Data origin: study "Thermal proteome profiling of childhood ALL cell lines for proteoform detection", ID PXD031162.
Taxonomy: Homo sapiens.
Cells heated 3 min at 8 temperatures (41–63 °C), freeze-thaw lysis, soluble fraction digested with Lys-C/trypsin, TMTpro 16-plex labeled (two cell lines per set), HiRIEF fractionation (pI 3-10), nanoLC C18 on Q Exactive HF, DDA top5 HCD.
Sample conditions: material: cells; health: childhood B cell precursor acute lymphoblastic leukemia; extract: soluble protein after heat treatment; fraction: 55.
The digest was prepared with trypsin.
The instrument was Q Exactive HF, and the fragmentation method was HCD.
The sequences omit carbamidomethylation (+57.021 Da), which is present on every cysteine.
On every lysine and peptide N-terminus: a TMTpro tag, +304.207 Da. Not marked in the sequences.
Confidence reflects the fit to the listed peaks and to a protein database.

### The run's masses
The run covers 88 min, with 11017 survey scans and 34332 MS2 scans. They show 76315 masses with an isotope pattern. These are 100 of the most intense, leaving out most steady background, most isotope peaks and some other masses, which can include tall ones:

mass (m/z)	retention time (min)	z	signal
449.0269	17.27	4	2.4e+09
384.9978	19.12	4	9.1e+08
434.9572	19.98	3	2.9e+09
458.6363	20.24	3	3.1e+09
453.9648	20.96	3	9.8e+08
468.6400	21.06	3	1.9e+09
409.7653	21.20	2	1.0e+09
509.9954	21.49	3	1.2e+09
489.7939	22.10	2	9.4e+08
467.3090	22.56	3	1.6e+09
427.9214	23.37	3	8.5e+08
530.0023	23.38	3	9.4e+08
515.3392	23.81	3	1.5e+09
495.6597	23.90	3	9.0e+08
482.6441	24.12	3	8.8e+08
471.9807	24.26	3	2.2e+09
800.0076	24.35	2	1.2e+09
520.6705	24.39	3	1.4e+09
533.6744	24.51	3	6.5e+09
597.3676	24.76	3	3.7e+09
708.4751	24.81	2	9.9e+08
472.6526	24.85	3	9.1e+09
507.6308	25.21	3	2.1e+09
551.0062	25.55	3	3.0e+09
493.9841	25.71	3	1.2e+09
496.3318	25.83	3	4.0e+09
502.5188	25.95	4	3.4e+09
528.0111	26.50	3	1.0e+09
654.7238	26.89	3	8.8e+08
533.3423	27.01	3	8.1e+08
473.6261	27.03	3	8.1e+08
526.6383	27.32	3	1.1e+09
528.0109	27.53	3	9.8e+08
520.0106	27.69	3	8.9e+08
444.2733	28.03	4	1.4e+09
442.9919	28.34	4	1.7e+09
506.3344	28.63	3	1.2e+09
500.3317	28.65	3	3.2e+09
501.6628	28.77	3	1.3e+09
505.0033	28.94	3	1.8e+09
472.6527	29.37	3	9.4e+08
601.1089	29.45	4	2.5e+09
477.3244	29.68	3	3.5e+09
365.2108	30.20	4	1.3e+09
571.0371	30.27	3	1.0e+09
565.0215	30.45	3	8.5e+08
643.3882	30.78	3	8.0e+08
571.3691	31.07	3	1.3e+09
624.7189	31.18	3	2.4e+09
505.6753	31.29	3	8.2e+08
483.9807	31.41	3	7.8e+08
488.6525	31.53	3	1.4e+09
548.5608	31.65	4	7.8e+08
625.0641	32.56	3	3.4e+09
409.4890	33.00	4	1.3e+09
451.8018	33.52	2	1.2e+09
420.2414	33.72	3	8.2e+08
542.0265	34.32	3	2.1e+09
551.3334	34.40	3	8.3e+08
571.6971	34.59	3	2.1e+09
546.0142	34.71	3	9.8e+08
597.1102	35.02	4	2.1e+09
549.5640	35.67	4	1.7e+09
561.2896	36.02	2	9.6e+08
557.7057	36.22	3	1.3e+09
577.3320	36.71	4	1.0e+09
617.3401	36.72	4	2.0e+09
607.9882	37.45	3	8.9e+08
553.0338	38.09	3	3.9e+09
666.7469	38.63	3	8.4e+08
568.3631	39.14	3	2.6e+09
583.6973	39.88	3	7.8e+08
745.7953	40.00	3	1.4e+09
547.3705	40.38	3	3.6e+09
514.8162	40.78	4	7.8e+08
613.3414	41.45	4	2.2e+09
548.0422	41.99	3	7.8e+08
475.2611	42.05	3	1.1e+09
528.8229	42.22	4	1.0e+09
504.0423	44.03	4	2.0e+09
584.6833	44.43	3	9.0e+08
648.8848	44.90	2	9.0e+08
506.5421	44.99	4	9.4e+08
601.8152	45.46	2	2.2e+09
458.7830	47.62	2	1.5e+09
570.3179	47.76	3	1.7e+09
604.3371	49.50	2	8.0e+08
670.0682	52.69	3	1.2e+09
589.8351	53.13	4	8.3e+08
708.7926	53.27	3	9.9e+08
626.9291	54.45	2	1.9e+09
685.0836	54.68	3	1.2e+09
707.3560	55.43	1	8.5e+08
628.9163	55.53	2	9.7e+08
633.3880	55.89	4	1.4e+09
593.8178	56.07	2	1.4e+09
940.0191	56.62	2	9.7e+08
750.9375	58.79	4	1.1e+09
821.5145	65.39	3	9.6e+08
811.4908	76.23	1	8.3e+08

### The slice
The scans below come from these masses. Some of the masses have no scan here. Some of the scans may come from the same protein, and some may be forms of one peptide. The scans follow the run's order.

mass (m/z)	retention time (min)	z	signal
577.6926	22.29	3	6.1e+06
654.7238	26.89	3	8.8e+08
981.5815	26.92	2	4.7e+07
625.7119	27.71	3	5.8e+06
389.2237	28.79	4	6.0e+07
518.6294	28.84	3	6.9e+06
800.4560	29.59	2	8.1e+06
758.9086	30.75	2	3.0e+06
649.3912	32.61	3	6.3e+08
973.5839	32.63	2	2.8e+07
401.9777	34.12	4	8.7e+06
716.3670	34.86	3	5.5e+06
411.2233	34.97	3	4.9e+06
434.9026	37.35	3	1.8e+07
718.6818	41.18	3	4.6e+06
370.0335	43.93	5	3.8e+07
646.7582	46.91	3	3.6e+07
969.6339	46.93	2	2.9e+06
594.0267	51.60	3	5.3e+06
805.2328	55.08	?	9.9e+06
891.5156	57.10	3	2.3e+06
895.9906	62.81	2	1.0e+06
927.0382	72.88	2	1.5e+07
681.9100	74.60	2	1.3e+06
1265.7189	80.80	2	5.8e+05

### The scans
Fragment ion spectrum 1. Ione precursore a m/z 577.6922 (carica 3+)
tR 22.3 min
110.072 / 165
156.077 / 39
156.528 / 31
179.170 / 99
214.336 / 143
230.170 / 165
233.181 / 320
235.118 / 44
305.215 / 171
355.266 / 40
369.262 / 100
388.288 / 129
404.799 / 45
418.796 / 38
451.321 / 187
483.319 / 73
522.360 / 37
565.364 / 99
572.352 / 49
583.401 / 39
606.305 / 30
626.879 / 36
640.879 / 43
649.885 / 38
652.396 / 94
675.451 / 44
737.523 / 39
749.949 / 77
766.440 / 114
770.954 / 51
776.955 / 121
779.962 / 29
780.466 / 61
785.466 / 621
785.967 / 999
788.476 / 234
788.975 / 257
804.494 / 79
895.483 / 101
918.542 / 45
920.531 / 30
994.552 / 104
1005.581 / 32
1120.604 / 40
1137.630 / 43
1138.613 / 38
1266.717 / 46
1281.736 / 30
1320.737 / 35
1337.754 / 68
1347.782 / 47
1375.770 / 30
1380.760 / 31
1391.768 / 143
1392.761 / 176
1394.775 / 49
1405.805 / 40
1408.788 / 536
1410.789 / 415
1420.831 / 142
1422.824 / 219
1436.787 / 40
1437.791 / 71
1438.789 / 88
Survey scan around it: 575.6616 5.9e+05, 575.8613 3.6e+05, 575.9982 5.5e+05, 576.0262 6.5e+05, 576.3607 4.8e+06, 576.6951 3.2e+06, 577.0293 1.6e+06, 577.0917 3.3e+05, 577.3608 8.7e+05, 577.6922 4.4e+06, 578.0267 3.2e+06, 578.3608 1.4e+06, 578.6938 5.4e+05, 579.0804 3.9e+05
Best candidate: KVENSNK (prob. 0.90)
Ions assigned:
- tag ion, 305.22
- b1 2+, 369.26
- b2 2+, 418.80
- y1, 451.32
- b3 2+, 483.32
- y2, 565.36
- b6 2+, 640.88
- y3, 652.40
- b1, 737.52
- y4, 766.44
- y5, 895.48
- y6, 994.55

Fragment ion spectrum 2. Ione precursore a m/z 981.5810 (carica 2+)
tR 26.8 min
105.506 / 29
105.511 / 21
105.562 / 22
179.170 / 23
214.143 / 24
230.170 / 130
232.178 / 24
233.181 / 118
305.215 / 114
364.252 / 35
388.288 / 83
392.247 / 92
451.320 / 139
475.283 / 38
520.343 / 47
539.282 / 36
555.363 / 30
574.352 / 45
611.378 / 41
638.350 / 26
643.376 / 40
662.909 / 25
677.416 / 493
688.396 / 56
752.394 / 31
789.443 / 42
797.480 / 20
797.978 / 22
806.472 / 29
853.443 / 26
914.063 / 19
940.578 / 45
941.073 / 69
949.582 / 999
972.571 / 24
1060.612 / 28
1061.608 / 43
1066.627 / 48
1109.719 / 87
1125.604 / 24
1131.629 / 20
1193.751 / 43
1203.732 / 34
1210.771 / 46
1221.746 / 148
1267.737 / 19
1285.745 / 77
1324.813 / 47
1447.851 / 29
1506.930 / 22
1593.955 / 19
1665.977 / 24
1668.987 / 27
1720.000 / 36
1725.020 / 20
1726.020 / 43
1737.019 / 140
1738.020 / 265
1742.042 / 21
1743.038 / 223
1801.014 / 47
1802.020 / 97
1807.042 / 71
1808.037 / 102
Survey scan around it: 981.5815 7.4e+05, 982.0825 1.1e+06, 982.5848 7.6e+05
Best candidate: SM[Oxidation]VNTKPEK (prob. 0.99)
Ions assigned:
- tag ion, 305.22
- a1, 364.25
- b1, 392.25
- y1, 451.32
- b2-CH4SO, 475.28
- b2, 539.28
- y4 2+, 555.36
- b3-CH4SO, 574.35
- b3, 638.35
- b6 2+, 643.38
- y6 2+, 662.91
- y3, 677.42
- b4-CH4SO, 688.40
- b4, 752.39
- b5-CH4SO, 789.44
- b5, 853.44
- parent-CH4SO 2+, 949.58
- parent-H2O 2+, 972.57
- y4, 1109.72
- y5, 1210.77
- b6-CH4SO, 1221.75
- b6-H2O, 1267.74
- b6, 1285.75
- y6, 1324.81
- b8-CH4SO, 1447.85

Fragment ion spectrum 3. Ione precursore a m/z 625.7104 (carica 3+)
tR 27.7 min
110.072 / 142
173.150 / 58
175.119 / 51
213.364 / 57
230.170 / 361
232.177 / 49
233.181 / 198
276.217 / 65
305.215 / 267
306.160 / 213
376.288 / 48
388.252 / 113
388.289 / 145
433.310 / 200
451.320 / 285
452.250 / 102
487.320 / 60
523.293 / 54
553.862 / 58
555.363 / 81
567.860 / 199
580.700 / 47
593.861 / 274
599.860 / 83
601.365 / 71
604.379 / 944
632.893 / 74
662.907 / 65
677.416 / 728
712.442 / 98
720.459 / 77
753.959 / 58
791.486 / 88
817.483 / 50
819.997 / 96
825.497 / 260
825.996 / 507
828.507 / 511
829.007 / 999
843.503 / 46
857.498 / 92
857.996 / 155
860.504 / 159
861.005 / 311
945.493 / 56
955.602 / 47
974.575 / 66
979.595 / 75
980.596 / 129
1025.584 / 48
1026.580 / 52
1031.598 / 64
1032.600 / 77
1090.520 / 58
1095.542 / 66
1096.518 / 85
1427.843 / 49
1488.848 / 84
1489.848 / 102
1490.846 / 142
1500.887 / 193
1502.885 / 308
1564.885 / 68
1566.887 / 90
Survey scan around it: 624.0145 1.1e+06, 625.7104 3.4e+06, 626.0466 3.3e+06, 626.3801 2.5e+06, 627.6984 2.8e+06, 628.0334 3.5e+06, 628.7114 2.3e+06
Relative to scan 2, the neutral mass is about 87.04 Da lighter. Recurring here: scan 2's y1, y3, y4 2+ and y6 2+. Moved by the same mass, divided by the ion's charge: scan 2's b2 to 452.25 (b1 here), b6 2+ to 599.86 (b5 2+ here).
Best candidate: M[Oxidation]VNTKPEK (prob. 0.60) / anything else (prob. 0.40)
Ions assigned:
- tag ion, 305.22
- y1-H2O, 433.31
- y1, 451.32
- b1, 452.25
- b2-CH4SO, 487.32
- y4 2+, 555.36
- b5 2+, 599.86
- b3-CH4SO, 601.37
- parent-CH4SO 3+, 604.38
- y6 2+, 662.91
- y3, 677.42
- y7 2+, 712.44

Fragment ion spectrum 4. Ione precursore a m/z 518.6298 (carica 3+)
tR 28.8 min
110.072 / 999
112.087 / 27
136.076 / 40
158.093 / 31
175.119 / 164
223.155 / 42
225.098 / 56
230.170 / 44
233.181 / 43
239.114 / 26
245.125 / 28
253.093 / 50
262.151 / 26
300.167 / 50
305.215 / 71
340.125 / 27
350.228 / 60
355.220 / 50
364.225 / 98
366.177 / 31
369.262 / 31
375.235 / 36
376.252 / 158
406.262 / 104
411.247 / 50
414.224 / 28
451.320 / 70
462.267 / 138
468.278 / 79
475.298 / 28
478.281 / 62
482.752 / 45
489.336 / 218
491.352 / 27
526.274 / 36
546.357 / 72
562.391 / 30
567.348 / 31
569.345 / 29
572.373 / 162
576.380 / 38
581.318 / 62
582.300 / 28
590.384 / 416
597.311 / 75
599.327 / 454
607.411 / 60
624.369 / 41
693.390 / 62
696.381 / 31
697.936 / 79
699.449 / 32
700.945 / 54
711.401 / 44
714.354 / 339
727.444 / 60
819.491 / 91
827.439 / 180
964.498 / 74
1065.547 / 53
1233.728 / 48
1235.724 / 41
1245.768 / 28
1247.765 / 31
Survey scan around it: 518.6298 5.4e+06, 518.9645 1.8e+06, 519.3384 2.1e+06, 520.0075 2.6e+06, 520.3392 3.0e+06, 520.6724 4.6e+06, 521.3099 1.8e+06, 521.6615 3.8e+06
Best candidate: ALTHIDHSLSR (prob. 0.99)
Ions assigned:
- H immonium, 110.07
- R-NH3 immonium, 112.09
- y1-NH3, 158.09
- y1, 175.12
- internal HS, 225.10
- internal TH, 239.11
- y2-NH3, 245.13
- internal DH, 253.09
- y2, 262.15
- y5 2+, 300.17
- tag ion, 305.22
- internal DHS, 340.13
- b4-H2O 2+, 355.22
- b4 2+, 364.23
- internal HID, 366.18
- y3, 375.24
- b1, 376.25
- y7 2+, 414.22
- y4, 462.27
- b6 2+, 478.28
- y8 2+, 482.75
- b2, 489.34
- a3, 562.39
- b3-H2O, 572.37
- y5-H2O, 581.32
- y5-NH3, 582.30
- b3, 590.38
- y5, 599.33
- a4, 699.45
- y6, 714.35
- b4, 727.44
- y7, 827.44
- y8, 964.50
- y9, 1065.55

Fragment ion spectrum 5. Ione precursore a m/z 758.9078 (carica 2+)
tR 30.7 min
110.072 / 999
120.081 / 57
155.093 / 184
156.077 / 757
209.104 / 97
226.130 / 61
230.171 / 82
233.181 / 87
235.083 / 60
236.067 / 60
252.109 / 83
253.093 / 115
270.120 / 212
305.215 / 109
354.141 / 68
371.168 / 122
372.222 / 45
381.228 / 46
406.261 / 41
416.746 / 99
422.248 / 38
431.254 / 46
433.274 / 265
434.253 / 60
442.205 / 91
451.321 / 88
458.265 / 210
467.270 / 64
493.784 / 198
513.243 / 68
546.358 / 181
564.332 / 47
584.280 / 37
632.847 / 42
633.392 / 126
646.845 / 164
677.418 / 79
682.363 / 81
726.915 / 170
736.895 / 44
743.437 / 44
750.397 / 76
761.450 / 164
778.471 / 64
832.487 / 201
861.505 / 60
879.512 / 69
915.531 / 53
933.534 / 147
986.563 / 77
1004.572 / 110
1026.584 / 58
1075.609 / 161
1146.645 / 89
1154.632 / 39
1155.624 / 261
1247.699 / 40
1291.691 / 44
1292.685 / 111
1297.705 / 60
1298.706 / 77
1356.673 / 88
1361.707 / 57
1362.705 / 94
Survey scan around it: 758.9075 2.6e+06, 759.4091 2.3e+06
Best candidate: QLSQATAAATNH (prob. 0.99)
Ions assigned:
- H immonium, 110.07
- y1, 156.08
- y2-H2O, 252.11
- y2-NH3, 253.09
- y2, 270.12
- tag ion, 305.22
- y3-NH3, 354.14
- y3, 371.17
- b1, 433.27
- y4, 442.21
- y5, 513.24
- b2, 546.36
- y6, 584.28
- b3, 633.39
- b4-H2O, 743.44
- parent-NH3 2+, 750.40
- b4, 761.45
- b5, 832.49
- b6-H2O, 915.53
- b6, 933.53
- b7-H2O, 986.56
- b7, 1004.57
- b8, 1075.61
- b9, 1146.65
- b10, 1247.70

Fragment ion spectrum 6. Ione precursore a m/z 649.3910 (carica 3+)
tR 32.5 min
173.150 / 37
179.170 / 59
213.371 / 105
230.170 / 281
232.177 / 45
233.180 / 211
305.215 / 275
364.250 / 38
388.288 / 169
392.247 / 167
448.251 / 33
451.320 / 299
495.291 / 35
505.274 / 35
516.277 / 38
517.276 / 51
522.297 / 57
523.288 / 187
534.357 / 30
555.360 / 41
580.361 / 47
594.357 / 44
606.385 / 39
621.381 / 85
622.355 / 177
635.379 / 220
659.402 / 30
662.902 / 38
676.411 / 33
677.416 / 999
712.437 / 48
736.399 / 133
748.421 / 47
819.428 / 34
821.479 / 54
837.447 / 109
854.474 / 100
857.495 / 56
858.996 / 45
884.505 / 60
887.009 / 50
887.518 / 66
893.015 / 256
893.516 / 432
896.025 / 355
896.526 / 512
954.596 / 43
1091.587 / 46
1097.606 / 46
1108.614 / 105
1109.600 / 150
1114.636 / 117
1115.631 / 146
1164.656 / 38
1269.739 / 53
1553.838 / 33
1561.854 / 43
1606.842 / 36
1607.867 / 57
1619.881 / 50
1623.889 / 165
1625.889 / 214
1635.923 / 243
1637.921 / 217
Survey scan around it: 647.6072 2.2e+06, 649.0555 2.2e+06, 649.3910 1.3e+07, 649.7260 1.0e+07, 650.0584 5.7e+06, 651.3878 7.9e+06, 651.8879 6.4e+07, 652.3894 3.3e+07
Against scan 2, this peptide measures about 16.00 Da lighter. Shared peaks include that scan's b1, y1, y3, y4 2+ and y6 2+. Moved by the same mass: that scan's b2 to 523.29, b3 to 622.36, b4 to 736.40, b5 to 837.45, b6 to 1269.74.
Best candidate: SMVNTKPEK (prob. 0.99)
Ions assigned:
- tag ion, 305.22
- a1, 364.25
- b1, 392.25
- y1, 451.32
- a2, 495.29
- b2-H2O, 505.27
- b2, 523.29
- y4 2+, 555.36
- y2, 580.36
- a3, 594.36
- b3, 622.36
- b6 2+, 635.38
- y3-H2O, 659.40
- y6 2+, 662.90
- y3, 677.42
- y7 2+, 712.44
- b4, 736.40
- b8 2+, 748.42
- b5-H2O, 819.43
- b5, 837.45
- b6, 1269.74

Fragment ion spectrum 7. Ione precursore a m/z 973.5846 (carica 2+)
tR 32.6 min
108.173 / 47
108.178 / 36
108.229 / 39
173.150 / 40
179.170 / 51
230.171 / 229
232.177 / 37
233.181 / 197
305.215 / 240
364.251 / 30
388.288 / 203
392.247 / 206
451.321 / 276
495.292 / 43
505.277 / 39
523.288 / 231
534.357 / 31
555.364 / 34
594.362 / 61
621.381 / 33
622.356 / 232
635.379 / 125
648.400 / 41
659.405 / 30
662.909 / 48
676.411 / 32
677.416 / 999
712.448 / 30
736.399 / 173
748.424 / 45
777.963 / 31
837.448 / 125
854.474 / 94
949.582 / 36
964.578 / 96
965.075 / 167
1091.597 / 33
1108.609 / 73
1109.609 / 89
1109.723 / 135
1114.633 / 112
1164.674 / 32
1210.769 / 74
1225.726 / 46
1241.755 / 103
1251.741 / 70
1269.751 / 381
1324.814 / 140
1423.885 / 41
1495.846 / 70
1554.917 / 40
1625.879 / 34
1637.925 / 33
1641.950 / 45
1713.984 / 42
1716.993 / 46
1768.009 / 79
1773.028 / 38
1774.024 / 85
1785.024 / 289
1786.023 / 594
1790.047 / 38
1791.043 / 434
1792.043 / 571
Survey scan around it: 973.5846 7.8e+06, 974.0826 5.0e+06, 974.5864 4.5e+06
The same neutral mass as scan 6, in a different charge state and at about the same time. The peaks in common include that scan's b6, b6 2+, b8 2+, y1, y3, y4 2+, y6 2+ and y7 2+.
Best candidate: SMVNTKPEK (prob. 0.99)
Ions assigned:
- tag ion, 305.22
- a1, 364.25
- b1, 392.25
- y1, 451.32
- a2, 495.29
- b2-H2O, 505.28
- b2, 523.29
- internal TK, 534.36
- y4 2+, 555.36
- a3, 594.36
- b3, 622.36
- b6 2+, 635.38
- internal NTK, 648.40
- y3-H2O, 659.41
- y6 2+, 662.91
- y3, 677.42
- y7 2+, 712.45
- b4, 736.40
- b8 2+, 748.42
- y8 2+, 777.96
- b5, 837.45
- parent-H2O 2+, 964.58
- parent-NH3 2+, 965.08
- y4, 1109.72
- y5, 1210.77
- a6, 1241.76
- b6-H2O, 1251.74
- b6, 1269.75
- y6, 1324.81
- y7, 1423.89
- b8, 1495.85
- y8, 1554.92

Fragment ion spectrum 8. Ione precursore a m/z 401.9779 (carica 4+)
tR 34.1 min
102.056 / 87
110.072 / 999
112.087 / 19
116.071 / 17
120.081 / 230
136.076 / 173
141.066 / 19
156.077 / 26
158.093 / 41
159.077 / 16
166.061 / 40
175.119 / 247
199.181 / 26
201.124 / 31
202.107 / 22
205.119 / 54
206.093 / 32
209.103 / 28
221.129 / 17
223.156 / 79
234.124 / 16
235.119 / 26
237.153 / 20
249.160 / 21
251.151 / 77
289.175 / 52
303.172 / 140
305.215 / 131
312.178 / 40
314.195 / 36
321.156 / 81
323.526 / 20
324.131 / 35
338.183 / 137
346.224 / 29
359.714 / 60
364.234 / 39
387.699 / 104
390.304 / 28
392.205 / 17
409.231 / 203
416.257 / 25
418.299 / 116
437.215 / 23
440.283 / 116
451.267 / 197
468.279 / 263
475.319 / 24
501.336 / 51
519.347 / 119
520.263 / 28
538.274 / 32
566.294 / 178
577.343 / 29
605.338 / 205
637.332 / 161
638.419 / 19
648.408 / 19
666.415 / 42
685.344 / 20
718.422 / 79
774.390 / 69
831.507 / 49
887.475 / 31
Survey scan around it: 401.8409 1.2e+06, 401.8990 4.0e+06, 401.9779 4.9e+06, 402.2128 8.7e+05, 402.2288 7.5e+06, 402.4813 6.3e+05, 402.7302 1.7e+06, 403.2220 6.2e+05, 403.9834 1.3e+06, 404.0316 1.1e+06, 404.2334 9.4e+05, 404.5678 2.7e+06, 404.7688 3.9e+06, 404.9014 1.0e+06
Best candidate: YHIIHADIYR (prob. 0.99)
Ions assigned:
- H immonium, 110.07
- R-NH3 immonium, 112.09
- Y immonium, 136.08
- y1-NH3, 158.09
- y1, 175.12
- internal HA, 209.10
- internal HI-CO, 223.16
- internal HI, 251.15
- b2 2+, 303.17
- tag ion, 305.22
- y2-NH3, 321.16
- b5 3+, 323.53
- internal HAD, 324.13
- y2, 338.18
- b3 2+, 359.71
- internal HII, 364.23
- y6 2+, 387.70
- b4 2+, 416.26
- internal IHAD, 437.22
- a1, 440.28
- y3, 451.27
- b1, 468.28
- y4, 566.29
- a2, 577.34
- b2, 605.34
- y5, 637.33
- b3, 718.42
- y6, 774.39
- b4, 831.51
- y7, 887.48

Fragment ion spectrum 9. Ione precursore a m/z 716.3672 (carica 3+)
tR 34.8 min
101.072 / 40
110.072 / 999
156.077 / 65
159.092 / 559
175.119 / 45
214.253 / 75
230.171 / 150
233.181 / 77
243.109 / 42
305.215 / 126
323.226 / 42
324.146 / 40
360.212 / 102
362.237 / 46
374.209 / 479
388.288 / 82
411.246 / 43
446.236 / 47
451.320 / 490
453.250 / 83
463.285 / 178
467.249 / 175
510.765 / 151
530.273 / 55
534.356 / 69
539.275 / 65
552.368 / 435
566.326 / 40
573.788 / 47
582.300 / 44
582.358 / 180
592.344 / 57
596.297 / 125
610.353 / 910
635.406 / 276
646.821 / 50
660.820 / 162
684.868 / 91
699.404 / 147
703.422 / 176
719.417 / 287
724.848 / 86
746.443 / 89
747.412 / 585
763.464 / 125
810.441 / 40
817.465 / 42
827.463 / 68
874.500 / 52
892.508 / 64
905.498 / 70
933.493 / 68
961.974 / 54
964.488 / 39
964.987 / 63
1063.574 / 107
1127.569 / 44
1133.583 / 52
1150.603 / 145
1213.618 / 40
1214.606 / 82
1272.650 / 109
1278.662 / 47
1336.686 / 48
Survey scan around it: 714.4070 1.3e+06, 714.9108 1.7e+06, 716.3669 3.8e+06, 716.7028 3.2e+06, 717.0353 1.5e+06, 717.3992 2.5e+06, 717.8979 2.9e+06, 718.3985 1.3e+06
Best candidate: GTFHWSGNEQM[Oxidation]TK (prob. 0.99)
Ions assigned:
- Q immonium, 101.07
- H immonium, 110.07
- W immonium, 159.09
- tag ion, 305.22
- internal HW, 324.15
- b1, 362.24
- b4 2+, 374.21
- y1, 451.32
- b2, 463.29
- b5 2+, 467.25
- b6 2+, 510.77
- b7-H2O 2+, 530.27
- y2-H2O, 534.36
- b7 2+, 539.28
- y2, 552.37
- a3, 582.36
- b3-H2O, 592.34
- b8 2+, 596.30
- b3, 610.35
- y3-CH4SO, 635.41
- b9 2+, 660.82
- y3, 699.40
- a4, 719.42
- b10 2+, 724.85
- b4, 747.41
- y4-CH4SO, 763.46
- y4-NH3, 810.44
- y4, 827.46
- y5-CH4SO, 892.51
- a5, 905.50
- b5, 933.49
- y7-CH4SO, 1063.57
- y7, 1127.57
- y8-CH4SO, 1150.60
- y8, 1214.61
- y9-CH4SO, 1336.69

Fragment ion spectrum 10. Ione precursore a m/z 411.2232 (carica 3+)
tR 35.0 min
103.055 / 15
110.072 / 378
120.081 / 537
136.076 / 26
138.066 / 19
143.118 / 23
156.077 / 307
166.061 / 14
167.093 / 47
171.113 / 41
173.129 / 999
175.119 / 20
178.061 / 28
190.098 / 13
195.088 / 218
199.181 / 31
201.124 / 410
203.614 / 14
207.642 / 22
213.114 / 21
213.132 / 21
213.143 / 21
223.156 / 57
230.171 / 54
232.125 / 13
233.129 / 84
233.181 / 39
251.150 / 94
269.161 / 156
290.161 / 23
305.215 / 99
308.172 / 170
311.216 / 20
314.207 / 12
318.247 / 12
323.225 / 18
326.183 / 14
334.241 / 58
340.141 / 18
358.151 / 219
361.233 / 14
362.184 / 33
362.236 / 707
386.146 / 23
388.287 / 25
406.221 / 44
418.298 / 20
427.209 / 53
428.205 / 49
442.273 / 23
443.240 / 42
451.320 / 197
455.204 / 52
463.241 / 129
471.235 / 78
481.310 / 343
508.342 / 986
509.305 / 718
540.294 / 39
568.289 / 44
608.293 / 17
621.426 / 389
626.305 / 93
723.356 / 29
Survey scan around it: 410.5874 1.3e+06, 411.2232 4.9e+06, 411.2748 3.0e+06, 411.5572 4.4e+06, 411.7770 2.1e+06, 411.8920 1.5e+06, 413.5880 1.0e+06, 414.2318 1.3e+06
Best candidate: GFPYGHLH (prob. 0.99)
Ions assigned:
- H immonium, 110.07
- F immonium, 120.08
- Y immonium, 136.08
- y1-H2O, 138.07
- y1, 156.08
- internal GH-CO, 167.09
- internal GH, 195.09
- y3 2+, 203.61
- y4 2+, 232.13
- y2-H2O, 251.15
- y2, 269.16
- tag ion, 305.22
- internal GHL, 308.17
- a1, 334.24
- internal YGH, 358.15
- y6 2+, 362.18
- b1, 362.24
- y3, 406.22
- internal PYGH, 455.20
- y4, 463.24
- internal YGHL, 471.24
- a2, 481.31
- b2, 509.31
- internal PYGHL, 568.29
- y5, 626.31
- y6, 723.36

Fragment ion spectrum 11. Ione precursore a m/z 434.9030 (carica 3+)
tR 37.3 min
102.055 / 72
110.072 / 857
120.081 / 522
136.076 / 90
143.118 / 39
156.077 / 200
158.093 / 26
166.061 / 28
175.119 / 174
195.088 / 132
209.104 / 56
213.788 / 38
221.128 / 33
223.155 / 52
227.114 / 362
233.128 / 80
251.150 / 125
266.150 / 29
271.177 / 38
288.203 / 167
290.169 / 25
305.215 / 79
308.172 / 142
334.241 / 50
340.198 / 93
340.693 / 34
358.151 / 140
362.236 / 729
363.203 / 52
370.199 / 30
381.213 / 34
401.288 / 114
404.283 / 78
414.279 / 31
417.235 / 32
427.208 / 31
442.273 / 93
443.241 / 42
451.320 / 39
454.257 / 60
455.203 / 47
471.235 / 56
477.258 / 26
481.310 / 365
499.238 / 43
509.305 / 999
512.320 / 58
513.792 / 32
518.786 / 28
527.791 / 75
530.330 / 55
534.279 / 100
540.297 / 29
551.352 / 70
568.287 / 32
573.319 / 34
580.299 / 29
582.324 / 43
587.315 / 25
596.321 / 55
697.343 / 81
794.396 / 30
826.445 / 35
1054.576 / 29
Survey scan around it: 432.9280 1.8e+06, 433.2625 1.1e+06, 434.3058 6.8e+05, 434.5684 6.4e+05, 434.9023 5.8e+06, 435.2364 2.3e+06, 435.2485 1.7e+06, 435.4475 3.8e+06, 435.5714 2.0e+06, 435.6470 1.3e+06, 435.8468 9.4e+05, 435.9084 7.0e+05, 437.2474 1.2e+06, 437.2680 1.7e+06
Relative to scan 10, the neutral mass is about 71.04 Da heavier. Shared peaks include that scan's b1 and b2. Shifted by that mass: scan 10's y1 to 227.11 (y2 here), y2 to 340.20 (y3 here), y3 to 477.26 (y4 here), y4 to 534.28 (y5 here), y5 to 697.34 (y6 here).
Best candidate: GFPYGHLHA (prob. 0.99)
Ions assigned:
- H immonium, 110.07
- F immonium, 120.08
- Y immonium, 136.08
- internal GH, 195.09
- y2-H2O, 209.10
- internal HL-CO, 223.16
- y2, 227.11
- internal HL, 251.15
- tag ion, 305.22
- internal GHL, 308.17
- a1, 334.24
- y3, 340.20
- internal YGH, 358.15
- b1, 362.24
- internal PYGH, 455.20
- y8 2+, 471.24
- y4, 477.26
- a2, 481.31
- b2, 509.31
- y5, 534.28
- internal PYGHL, 568.29
- y6, 697.34
- y7, 794.40
- b5, 826.45

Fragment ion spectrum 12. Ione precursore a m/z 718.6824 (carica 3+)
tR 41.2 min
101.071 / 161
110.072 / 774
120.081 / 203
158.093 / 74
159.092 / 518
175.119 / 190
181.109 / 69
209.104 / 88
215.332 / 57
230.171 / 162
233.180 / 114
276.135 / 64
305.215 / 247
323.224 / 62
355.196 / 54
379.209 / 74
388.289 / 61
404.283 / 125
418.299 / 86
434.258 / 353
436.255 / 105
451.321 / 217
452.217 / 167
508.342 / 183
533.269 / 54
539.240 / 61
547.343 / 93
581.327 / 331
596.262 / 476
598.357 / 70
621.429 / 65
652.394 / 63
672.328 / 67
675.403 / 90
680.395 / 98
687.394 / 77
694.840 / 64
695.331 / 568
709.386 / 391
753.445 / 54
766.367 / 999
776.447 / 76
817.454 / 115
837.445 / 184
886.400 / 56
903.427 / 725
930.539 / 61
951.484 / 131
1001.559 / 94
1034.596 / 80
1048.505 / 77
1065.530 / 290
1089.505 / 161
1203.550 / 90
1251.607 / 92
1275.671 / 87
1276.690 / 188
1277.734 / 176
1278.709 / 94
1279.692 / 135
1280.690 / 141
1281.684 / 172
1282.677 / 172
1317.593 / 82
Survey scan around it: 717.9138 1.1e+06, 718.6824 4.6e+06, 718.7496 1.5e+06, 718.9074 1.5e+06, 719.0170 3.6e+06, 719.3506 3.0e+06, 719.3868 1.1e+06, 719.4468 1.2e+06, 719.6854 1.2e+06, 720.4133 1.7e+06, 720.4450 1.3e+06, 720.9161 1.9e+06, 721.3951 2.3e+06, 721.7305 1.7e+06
Best candidate: EFQQNNWHAVGCGFR (prob. 0.99)
Ions assigned:
- Q immonium, 101.07
- H immonium, 110.07
- F immonium, 120.08
- y1-NH3, 158.09
- W immonium, 159.09
- y1, 175.12
- internal HA-CO, 181.11
- internal HA, 209.10
- internal FQ, 276.14
- tag ion, 305.22
- y3, 379.21
- b1, 434.26
- y8 2+, 452.22
- y4, 539.24
- b2, 581.33
- y5, 596.26
- b8 2+, 694.84
- y6, 695.33
- b3, 709.39
- y7, 766.37
- b4, 837.45
- y8-NH3, 886.40
- y8, 903.43
- b5, 951.48
- b6-NH3, 1048.51
- b6, 1065.53
- y9, 1089.51
- y10, 1203.55
- b7, 1251.61
- y11, 1317.59

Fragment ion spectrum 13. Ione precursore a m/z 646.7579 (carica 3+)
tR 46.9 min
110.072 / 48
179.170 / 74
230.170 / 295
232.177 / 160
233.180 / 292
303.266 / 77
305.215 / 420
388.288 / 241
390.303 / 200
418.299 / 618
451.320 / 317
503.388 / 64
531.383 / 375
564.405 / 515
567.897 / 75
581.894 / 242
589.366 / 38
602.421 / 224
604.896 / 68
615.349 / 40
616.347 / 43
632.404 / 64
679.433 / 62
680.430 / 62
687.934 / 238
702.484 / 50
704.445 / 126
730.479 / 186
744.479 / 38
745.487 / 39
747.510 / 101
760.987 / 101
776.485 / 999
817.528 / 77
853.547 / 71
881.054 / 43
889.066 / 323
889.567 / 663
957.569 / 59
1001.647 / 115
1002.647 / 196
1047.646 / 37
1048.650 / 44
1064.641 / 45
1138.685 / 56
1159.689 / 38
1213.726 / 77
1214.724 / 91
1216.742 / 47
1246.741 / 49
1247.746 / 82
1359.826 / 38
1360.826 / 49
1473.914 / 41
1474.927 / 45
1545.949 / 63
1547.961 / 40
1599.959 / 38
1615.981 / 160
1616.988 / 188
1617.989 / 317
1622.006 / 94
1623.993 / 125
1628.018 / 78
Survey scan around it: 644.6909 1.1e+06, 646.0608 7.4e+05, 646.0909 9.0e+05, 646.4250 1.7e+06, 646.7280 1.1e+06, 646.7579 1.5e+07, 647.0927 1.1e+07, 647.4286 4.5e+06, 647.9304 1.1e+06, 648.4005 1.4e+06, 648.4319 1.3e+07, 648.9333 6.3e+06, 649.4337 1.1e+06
Best candidate: LIAQKPDLK (prob. 0.99)
Ions assigned:
- tag ion, 305.22
- a1, 390.30
- b1, 418.30
- y1, 451.32
- a2, 503.39
- b2, 531.38
- y2, 564.41
- b5 2+, 581.89
- b3, 602.42
- y5 2+, 604.90
- internal AQK, 632.40
- y3, 679.43
- b7 2+, 687.93
- a4, 702.48
- y7 2+, 704.45
- b4, 730.48
- b8 2+, 744.48
- internal IAQK, 745.49
- y8 2+, 760.99
- y4, 776.49

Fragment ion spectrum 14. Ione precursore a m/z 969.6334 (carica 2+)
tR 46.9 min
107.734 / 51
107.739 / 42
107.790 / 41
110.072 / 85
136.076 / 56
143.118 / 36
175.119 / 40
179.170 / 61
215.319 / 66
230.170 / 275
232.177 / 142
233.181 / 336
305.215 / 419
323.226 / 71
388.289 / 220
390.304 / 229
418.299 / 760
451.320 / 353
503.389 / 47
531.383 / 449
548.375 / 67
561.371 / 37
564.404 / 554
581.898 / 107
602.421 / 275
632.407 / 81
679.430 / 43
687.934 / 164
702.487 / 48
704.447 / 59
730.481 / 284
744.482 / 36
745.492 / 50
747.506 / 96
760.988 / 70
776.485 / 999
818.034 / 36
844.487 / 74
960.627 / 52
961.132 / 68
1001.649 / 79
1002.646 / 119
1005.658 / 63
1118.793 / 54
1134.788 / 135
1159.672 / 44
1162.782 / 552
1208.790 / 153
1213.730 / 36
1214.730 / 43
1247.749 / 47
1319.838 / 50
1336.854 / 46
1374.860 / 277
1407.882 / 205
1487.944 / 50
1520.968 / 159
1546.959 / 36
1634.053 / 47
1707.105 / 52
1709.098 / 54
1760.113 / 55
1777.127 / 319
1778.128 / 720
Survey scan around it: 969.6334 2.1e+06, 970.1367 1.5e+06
The same neutral mass as scan 13, at another charge and at about the same time. Recurring here: scan 13's b7 2+, b8 2+, y1, y2, y3, y4, y7 2+ and y8 2+.
Best candidate: LIAQKPDLK (prob. 0.99)
Ions assigned:
- tag ion, 305.22
- a1, 390.30
- b1, 418.30
- y1, 451.32
- a2, 503.39
- b2, 531.38
- internal QK, 561.37
- y2, 564.40
- b5 2+, 581.90
- b3, 602.42
- internal AQK, 632.41
- y3, 679.43
- b7 2+, 687.93
- a4, 702.49
- y7 2+, 704.45
- b4, 730.48
- b8 2+, 744.48
- internal IAQK, 745.49
- y8 2+, 760.99
- y4, 776.49
- parent-H2O 2+, 960.63
- parent-H2O 2+ M+1, 961.13
- a5, 1134.79
- b5, 1162.78
- y5, 1208.79
- y6, 1336.85
- b7, 1374.86
- y7, 1407.88
- b8, 1487.94
- y8, 1520.97

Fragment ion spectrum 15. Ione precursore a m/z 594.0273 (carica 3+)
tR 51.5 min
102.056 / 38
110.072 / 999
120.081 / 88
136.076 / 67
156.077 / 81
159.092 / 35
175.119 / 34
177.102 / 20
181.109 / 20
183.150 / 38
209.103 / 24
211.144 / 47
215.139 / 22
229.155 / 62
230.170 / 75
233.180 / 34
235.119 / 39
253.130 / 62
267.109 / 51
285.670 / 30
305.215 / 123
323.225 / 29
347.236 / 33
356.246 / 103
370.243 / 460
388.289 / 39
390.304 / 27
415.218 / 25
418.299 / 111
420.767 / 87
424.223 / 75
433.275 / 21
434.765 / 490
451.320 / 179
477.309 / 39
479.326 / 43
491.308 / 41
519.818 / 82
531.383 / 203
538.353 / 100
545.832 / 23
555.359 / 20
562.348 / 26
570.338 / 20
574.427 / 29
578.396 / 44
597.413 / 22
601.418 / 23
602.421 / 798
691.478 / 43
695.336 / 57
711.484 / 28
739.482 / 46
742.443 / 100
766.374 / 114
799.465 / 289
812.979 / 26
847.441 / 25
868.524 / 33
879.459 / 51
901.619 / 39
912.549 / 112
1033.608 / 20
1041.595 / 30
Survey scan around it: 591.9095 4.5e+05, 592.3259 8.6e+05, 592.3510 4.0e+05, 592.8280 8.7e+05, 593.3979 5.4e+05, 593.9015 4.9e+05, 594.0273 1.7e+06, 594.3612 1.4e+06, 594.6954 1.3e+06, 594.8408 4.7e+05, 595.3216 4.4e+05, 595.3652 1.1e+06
Best candidate: LLAHEIGFGSK (prob. 0.99)
Ions assigned:
- E immonium, 102.06
- H immonium, 110.07
- F immonium, 120.08
- internal AH-CO, 181.11
- internal AH, 209.10
- internal HE, 267.11
- tag ion, 305.22
- b4 2+, 370.24
- a1, 390.30
- b1, 418.30
- b5 2+, 434.77
- y1, 451.32
- b6 2+, 491.31
- b7 2+, 519.82
- b2, 531.38
- y2, 538.35
- a3, 574.43
- b3, 602.42
- a4, 711.48
- b4, 739.48
- y4, 742.44
- y5, 799.47
- b5, 868.52
- y6, 912.55
- y7, 1041.60

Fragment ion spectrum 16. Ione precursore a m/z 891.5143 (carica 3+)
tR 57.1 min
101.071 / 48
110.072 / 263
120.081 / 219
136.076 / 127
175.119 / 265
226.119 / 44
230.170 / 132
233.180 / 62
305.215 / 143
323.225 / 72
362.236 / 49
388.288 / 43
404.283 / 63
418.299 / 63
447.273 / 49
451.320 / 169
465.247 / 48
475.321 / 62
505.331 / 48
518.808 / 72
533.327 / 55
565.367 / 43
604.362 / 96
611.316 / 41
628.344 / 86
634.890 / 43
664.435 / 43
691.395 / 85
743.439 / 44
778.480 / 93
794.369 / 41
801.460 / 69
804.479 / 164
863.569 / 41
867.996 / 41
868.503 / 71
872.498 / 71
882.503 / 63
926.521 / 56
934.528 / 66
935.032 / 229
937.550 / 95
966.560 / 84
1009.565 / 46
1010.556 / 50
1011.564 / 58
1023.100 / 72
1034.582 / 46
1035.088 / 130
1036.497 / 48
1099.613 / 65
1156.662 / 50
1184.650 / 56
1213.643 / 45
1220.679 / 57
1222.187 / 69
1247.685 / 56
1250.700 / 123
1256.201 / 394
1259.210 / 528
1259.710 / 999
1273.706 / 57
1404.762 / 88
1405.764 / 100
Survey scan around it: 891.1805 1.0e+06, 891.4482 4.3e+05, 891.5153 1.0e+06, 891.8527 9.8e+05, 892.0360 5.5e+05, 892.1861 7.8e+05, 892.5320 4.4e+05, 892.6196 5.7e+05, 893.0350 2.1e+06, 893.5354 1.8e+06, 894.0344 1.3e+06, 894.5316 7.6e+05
Best candidate: GLESLPPLRPQQNPVLPVAGER as its M+1 isotope (prob. 0.65) / GLESLPPLRPQ[Deamidated]QNPVLPVAGER (prob. 0.05) / GLESLPPLRPQQ[Deamidated]NPVLPVAGER (prob. 0.05) / anything else (prob. 0.25)
Ions assigned, taking the likeliest candidate:
- Q immonium, 101.07
- y1, 175.12
- tag ion, 305.22
- b1, 362.24
- b2, 475.32
- b3, 604.36
- y6-NH3, 611.32
- y6, 628.34
- b4, 691.40
- b5, 804.48
- b13 2+, 868.00
- b13 2+ M+1, 868.50
- y17 2+, 934.53
- y17 2+ M+1, 935.03
- y9, 937.55
- y19 2+, 1034.58
- y19 2+ M+1, 1035.09
- y13, 1404.76
- y13 M+1, 1405.76

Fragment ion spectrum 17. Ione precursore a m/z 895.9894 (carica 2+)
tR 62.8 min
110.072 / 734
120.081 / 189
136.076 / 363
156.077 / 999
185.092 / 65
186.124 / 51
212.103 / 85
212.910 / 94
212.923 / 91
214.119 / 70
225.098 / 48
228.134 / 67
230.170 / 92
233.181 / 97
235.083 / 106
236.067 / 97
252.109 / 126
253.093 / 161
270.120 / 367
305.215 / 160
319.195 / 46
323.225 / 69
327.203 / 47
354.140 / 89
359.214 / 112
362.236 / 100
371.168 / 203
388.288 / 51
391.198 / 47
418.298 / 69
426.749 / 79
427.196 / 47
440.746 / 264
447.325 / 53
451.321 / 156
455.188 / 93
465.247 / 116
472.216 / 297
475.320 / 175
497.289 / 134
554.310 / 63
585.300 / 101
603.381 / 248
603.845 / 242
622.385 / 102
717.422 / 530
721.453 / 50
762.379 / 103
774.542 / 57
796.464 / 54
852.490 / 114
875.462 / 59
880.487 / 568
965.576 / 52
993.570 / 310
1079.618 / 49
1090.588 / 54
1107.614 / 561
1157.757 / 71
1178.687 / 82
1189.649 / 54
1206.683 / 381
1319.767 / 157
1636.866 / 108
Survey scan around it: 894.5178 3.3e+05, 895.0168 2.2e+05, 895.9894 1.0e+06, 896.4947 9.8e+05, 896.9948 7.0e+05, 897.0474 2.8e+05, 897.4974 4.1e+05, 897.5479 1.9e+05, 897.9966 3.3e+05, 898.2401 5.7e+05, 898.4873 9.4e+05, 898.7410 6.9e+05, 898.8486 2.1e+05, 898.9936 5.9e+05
Best candidate: GLQNYLNVITTNH (prob. 0.99)
Ions assigned:
- H immonium, 110.07
- Y immonium, 136.08
- y1, 156.08
- internal NV-CO, 186.12
- internal NV, 214.12
- internal LN, 228.13
- y2-H2O, 252.11
- y2-NH3, 253.09
- y2, 270.12
- tag ion, 305.22
- internal LNV, 327.20
- y3-NH3, 354.14
- b1, 362.24
- y3, 371.17
- y7-NH3 2+, 391.20
- a2, 447.33
- y4-NH3, 455.19
- y4, 472.22
- b2, 475.32
- y5, 585.30
- b3, 603.38
- b4, 717.42
- a5, 852.49
- b5, 880.49
- a6, 965.58
- b6, 993.57
- a7, 1079.62
- b7-NH3, 1090.59
- b7, 1107.61
- a8, 1178.69
- b8-NH3, 1189.65
- b8, 1206.68
- b9, 1319.77

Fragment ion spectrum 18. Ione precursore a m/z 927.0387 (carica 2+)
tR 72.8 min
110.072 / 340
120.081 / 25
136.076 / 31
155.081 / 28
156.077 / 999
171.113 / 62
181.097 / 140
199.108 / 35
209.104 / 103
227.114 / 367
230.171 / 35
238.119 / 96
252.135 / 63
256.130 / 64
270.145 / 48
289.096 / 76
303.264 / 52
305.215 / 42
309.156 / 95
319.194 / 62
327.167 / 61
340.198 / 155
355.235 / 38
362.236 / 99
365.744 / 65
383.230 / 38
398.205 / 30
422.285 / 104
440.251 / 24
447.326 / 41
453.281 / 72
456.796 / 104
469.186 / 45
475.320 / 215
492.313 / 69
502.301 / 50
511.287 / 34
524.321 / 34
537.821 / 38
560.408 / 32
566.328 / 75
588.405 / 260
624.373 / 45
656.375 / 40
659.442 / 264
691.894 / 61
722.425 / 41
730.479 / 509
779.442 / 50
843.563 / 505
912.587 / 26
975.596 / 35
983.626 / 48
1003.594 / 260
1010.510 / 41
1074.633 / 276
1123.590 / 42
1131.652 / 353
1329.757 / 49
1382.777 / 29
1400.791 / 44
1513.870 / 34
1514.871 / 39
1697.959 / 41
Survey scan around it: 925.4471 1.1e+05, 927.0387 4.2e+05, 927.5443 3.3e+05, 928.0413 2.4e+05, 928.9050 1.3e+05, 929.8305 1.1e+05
Best candidate: GLIAAICAGPTALLAH (prob. 0.99)
Ions assigned:
- H immonium, 110.07
- internal GP, 155.08
- y1, 156.08
- internal PT-CO, 171.11
- internal PT-H2O, 181.10
- internal PT, 199.11
- y2-H2O, 209.10
- y2, 227.11
- internal GPT-H2O, 238.12
- internal PTA-H2O, 252.14
- internal GPT, 256.13
- internal PTA, 270.15
- internal CAG, 289.10
- tag ion, 305.22
- internal AGPT, 327.17
- y3, 340.20
- b1, 362.24
- internal PTAL, 383.23
- a2, 447.33
- y4, 453.28
- b2, 475.32
- y5, 524.32
- a3, 560.41
- b3, 588.41
- b4, 659.44
- y7, 722.43
- b5, 730.48
- y8, 779.44
- b6, 843.56
- a7, 975.60
- b7, 1003.59
- y10, 1010.51
- b8, 1074.63
- y11, 1123.59
- b9, 1131.65
- b11, 1329.76
- b12-H2O, 1382.78
- b12, 1400.79
- b13, 1513.87
- b13 M+1, 1514.87

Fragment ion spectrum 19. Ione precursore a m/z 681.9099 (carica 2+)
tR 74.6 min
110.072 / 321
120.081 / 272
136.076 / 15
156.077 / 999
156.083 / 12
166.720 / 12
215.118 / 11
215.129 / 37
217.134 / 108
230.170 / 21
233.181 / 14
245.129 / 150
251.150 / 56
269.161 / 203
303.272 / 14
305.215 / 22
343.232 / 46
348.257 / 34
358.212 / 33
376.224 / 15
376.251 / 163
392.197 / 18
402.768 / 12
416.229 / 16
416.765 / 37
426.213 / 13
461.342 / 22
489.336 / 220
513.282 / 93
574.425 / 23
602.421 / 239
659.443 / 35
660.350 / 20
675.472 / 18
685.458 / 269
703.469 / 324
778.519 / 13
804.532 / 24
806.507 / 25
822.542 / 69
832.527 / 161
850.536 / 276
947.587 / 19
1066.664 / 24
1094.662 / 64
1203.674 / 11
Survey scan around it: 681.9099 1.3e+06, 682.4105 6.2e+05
Best candidate: ALLTFPFLH (prob. 0.99)
Ions assigned:
- H immonium, 110.07
- F immonium, 120.08
- y1, 156.08
- internal FP-CO, 217.13
- internal FP, 245.13
- y2-H2O, 251.15
- y2, 269.16
- tag ion, 305.22
- a1, 348.26
- internal PFL, 358.21
- b1, 376.25
- internal FPF, 392.20
- y3, 416.23
- a2, 461.34
- b2, 489.34
- y4, 513.28
- a3, 574.43
- b3, 602.42
- y5, 660.35
- a4, 675.47
- b4-H2O, 685.46
- b4, 703.47
- a5, 822.54
- b5-H2O, 832.53
- b5, 850.54
- b6, 947.59
- a7, 1066.66
- b7, 1094.66

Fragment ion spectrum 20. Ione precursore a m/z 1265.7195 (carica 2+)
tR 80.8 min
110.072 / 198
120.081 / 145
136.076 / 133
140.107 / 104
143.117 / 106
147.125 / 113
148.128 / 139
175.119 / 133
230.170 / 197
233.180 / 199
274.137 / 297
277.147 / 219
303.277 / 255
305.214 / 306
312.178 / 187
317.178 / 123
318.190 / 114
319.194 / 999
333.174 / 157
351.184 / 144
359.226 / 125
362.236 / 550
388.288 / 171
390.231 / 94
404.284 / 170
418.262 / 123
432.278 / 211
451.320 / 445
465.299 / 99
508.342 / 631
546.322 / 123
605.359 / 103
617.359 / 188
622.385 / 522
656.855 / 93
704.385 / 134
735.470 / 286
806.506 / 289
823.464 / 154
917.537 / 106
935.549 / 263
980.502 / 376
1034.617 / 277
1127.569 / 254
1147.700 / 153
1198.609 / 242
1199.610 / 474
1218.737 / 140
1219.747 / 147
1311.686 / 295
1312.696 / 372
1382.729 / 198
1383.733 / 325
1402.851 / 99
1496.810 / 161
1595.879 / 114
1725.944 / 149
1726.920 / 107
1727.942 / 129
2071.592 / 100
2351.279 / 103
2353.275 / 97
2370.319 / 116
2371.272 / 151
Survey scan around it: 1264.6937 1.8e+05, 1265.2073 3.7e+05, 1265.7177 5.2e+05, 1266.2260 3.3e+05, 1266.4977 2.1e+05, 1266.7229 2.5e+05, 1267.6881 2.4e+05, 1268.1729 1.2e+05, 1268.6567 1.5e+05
Best candidate: GPGTSFEFALAIVEALNGK as its M+1 isotope (prob. 0.99)
Ions assigned:
- F immonium, 120.08
- tag ion, 305.21
- b1, 362.24
- y1, 451.32
- y2, 508.34
- y3-NH3, 605.36
- b4, 617.36
- y3, 622.39
- b5, 704.39
- y4, 735.47
- y5, 806.51
- y6-H2O, 917.54
- y6, 935.55
- b7, 980.50
- y7, 1034.62
- b8, 1127.57
- y8, 1147.70
- b9, 1198.61
- b9 M+1, 1199.61
- y9, 1218.74
- y9 M+1, 1219.75
- b10, 1311.69
- b10 M+1, 1312.70
- b11, 1382.73
- b11 M+1, 1383.73
- y11, 1402.85

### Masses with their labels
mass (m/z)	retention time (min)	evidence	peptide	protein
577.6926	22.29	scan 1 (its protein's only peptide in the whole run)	KVENSNK	AKAP9 (rests on one peptide)
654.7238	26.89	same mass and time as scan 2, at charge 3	SM[Oxidation]VNTKPEK	CDC37
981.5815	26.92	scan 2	SM[Oxidation]VNTKPEK	CDC37
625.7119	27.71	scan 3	M[Oxidation]VNTKPEK (uncertain)	CDC37, if the peptide is right
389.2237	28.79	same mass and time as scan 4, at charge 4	ALTHIDHSLSR	MARS1
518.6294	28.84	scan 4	ALTHIDHSLSR	MARS1
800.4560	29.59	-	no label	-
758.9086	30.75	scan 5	QLSQATAAATNH	KARS1
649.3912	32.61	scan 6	SMVNTKPEK	CDC37
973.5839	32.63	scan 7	SMVNTKPEK	CDC37
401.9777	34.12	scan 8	YHIIHADIYR	MARS1
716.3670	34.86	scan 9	GTFHWSGNEQM[Oxidation]TK	MAT2B
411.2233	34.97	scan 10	GFPYGHLH	PXK
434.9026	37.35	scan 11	GFPYGHLHA	PXK
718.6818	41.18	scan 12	EFQQNNWHAVGCGFR	MAT2B
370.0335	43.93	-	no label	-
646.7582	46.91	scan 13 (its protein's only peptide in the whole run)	LIAQKPDLK	MAPDA (rests on one peptide)
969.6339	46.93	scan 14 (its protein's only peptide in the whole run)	LIAQKPDLK	MAPDA (rests on one peptide)
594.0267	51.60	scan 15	LLAHEIGFGSK	PARK7
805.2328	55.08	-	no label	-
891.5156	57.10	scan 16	GLESLPPLRPQQNPVLPVAGER as its M+1 isotope (uncertain)	MARS1, if the peptide is right
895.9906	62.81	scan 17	GLQNYLNVITTNH	PXK
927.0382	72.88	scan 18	GLIAAICAGPTALLAH	PARK7
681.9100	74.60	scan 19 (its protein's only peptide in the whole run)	ALLTFPFLH	TRAPPC10 (rests on one peptide)
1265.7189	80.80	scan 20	GPGTSFEFALAIVEALNGK as its M+1 isotope	PARK7

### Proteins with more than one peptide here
- Scans 4 and 8: 2 peptides of Methionine--tRNA ligase, cytoplasmic (MARS1, P56192). These scans cover residues 120-130 and 336-345 of its 900 residues. Scan 16 may belong here too.
- Scans 9 and 12: 2 peptides of Methionine adenosyltransferase 2 subunit beta (MAT2B, Q9NZL9). These scans cover residues 47-61 and 246-258 of its 334 residues.
- Scans 10, 11 and 17: 3 peptides of PX domain-containing protein kinase-like protein (PXK, Q7Z7A4). These scans cover residues 95-107 and 283-291 of its 578 residues.
- Scans 15, 18 and 20: 3 peptides of Parkinson disease protein 7 (PARK7, Q99497). These scans cover residues 100-122 and 157-175 of its 189 residues.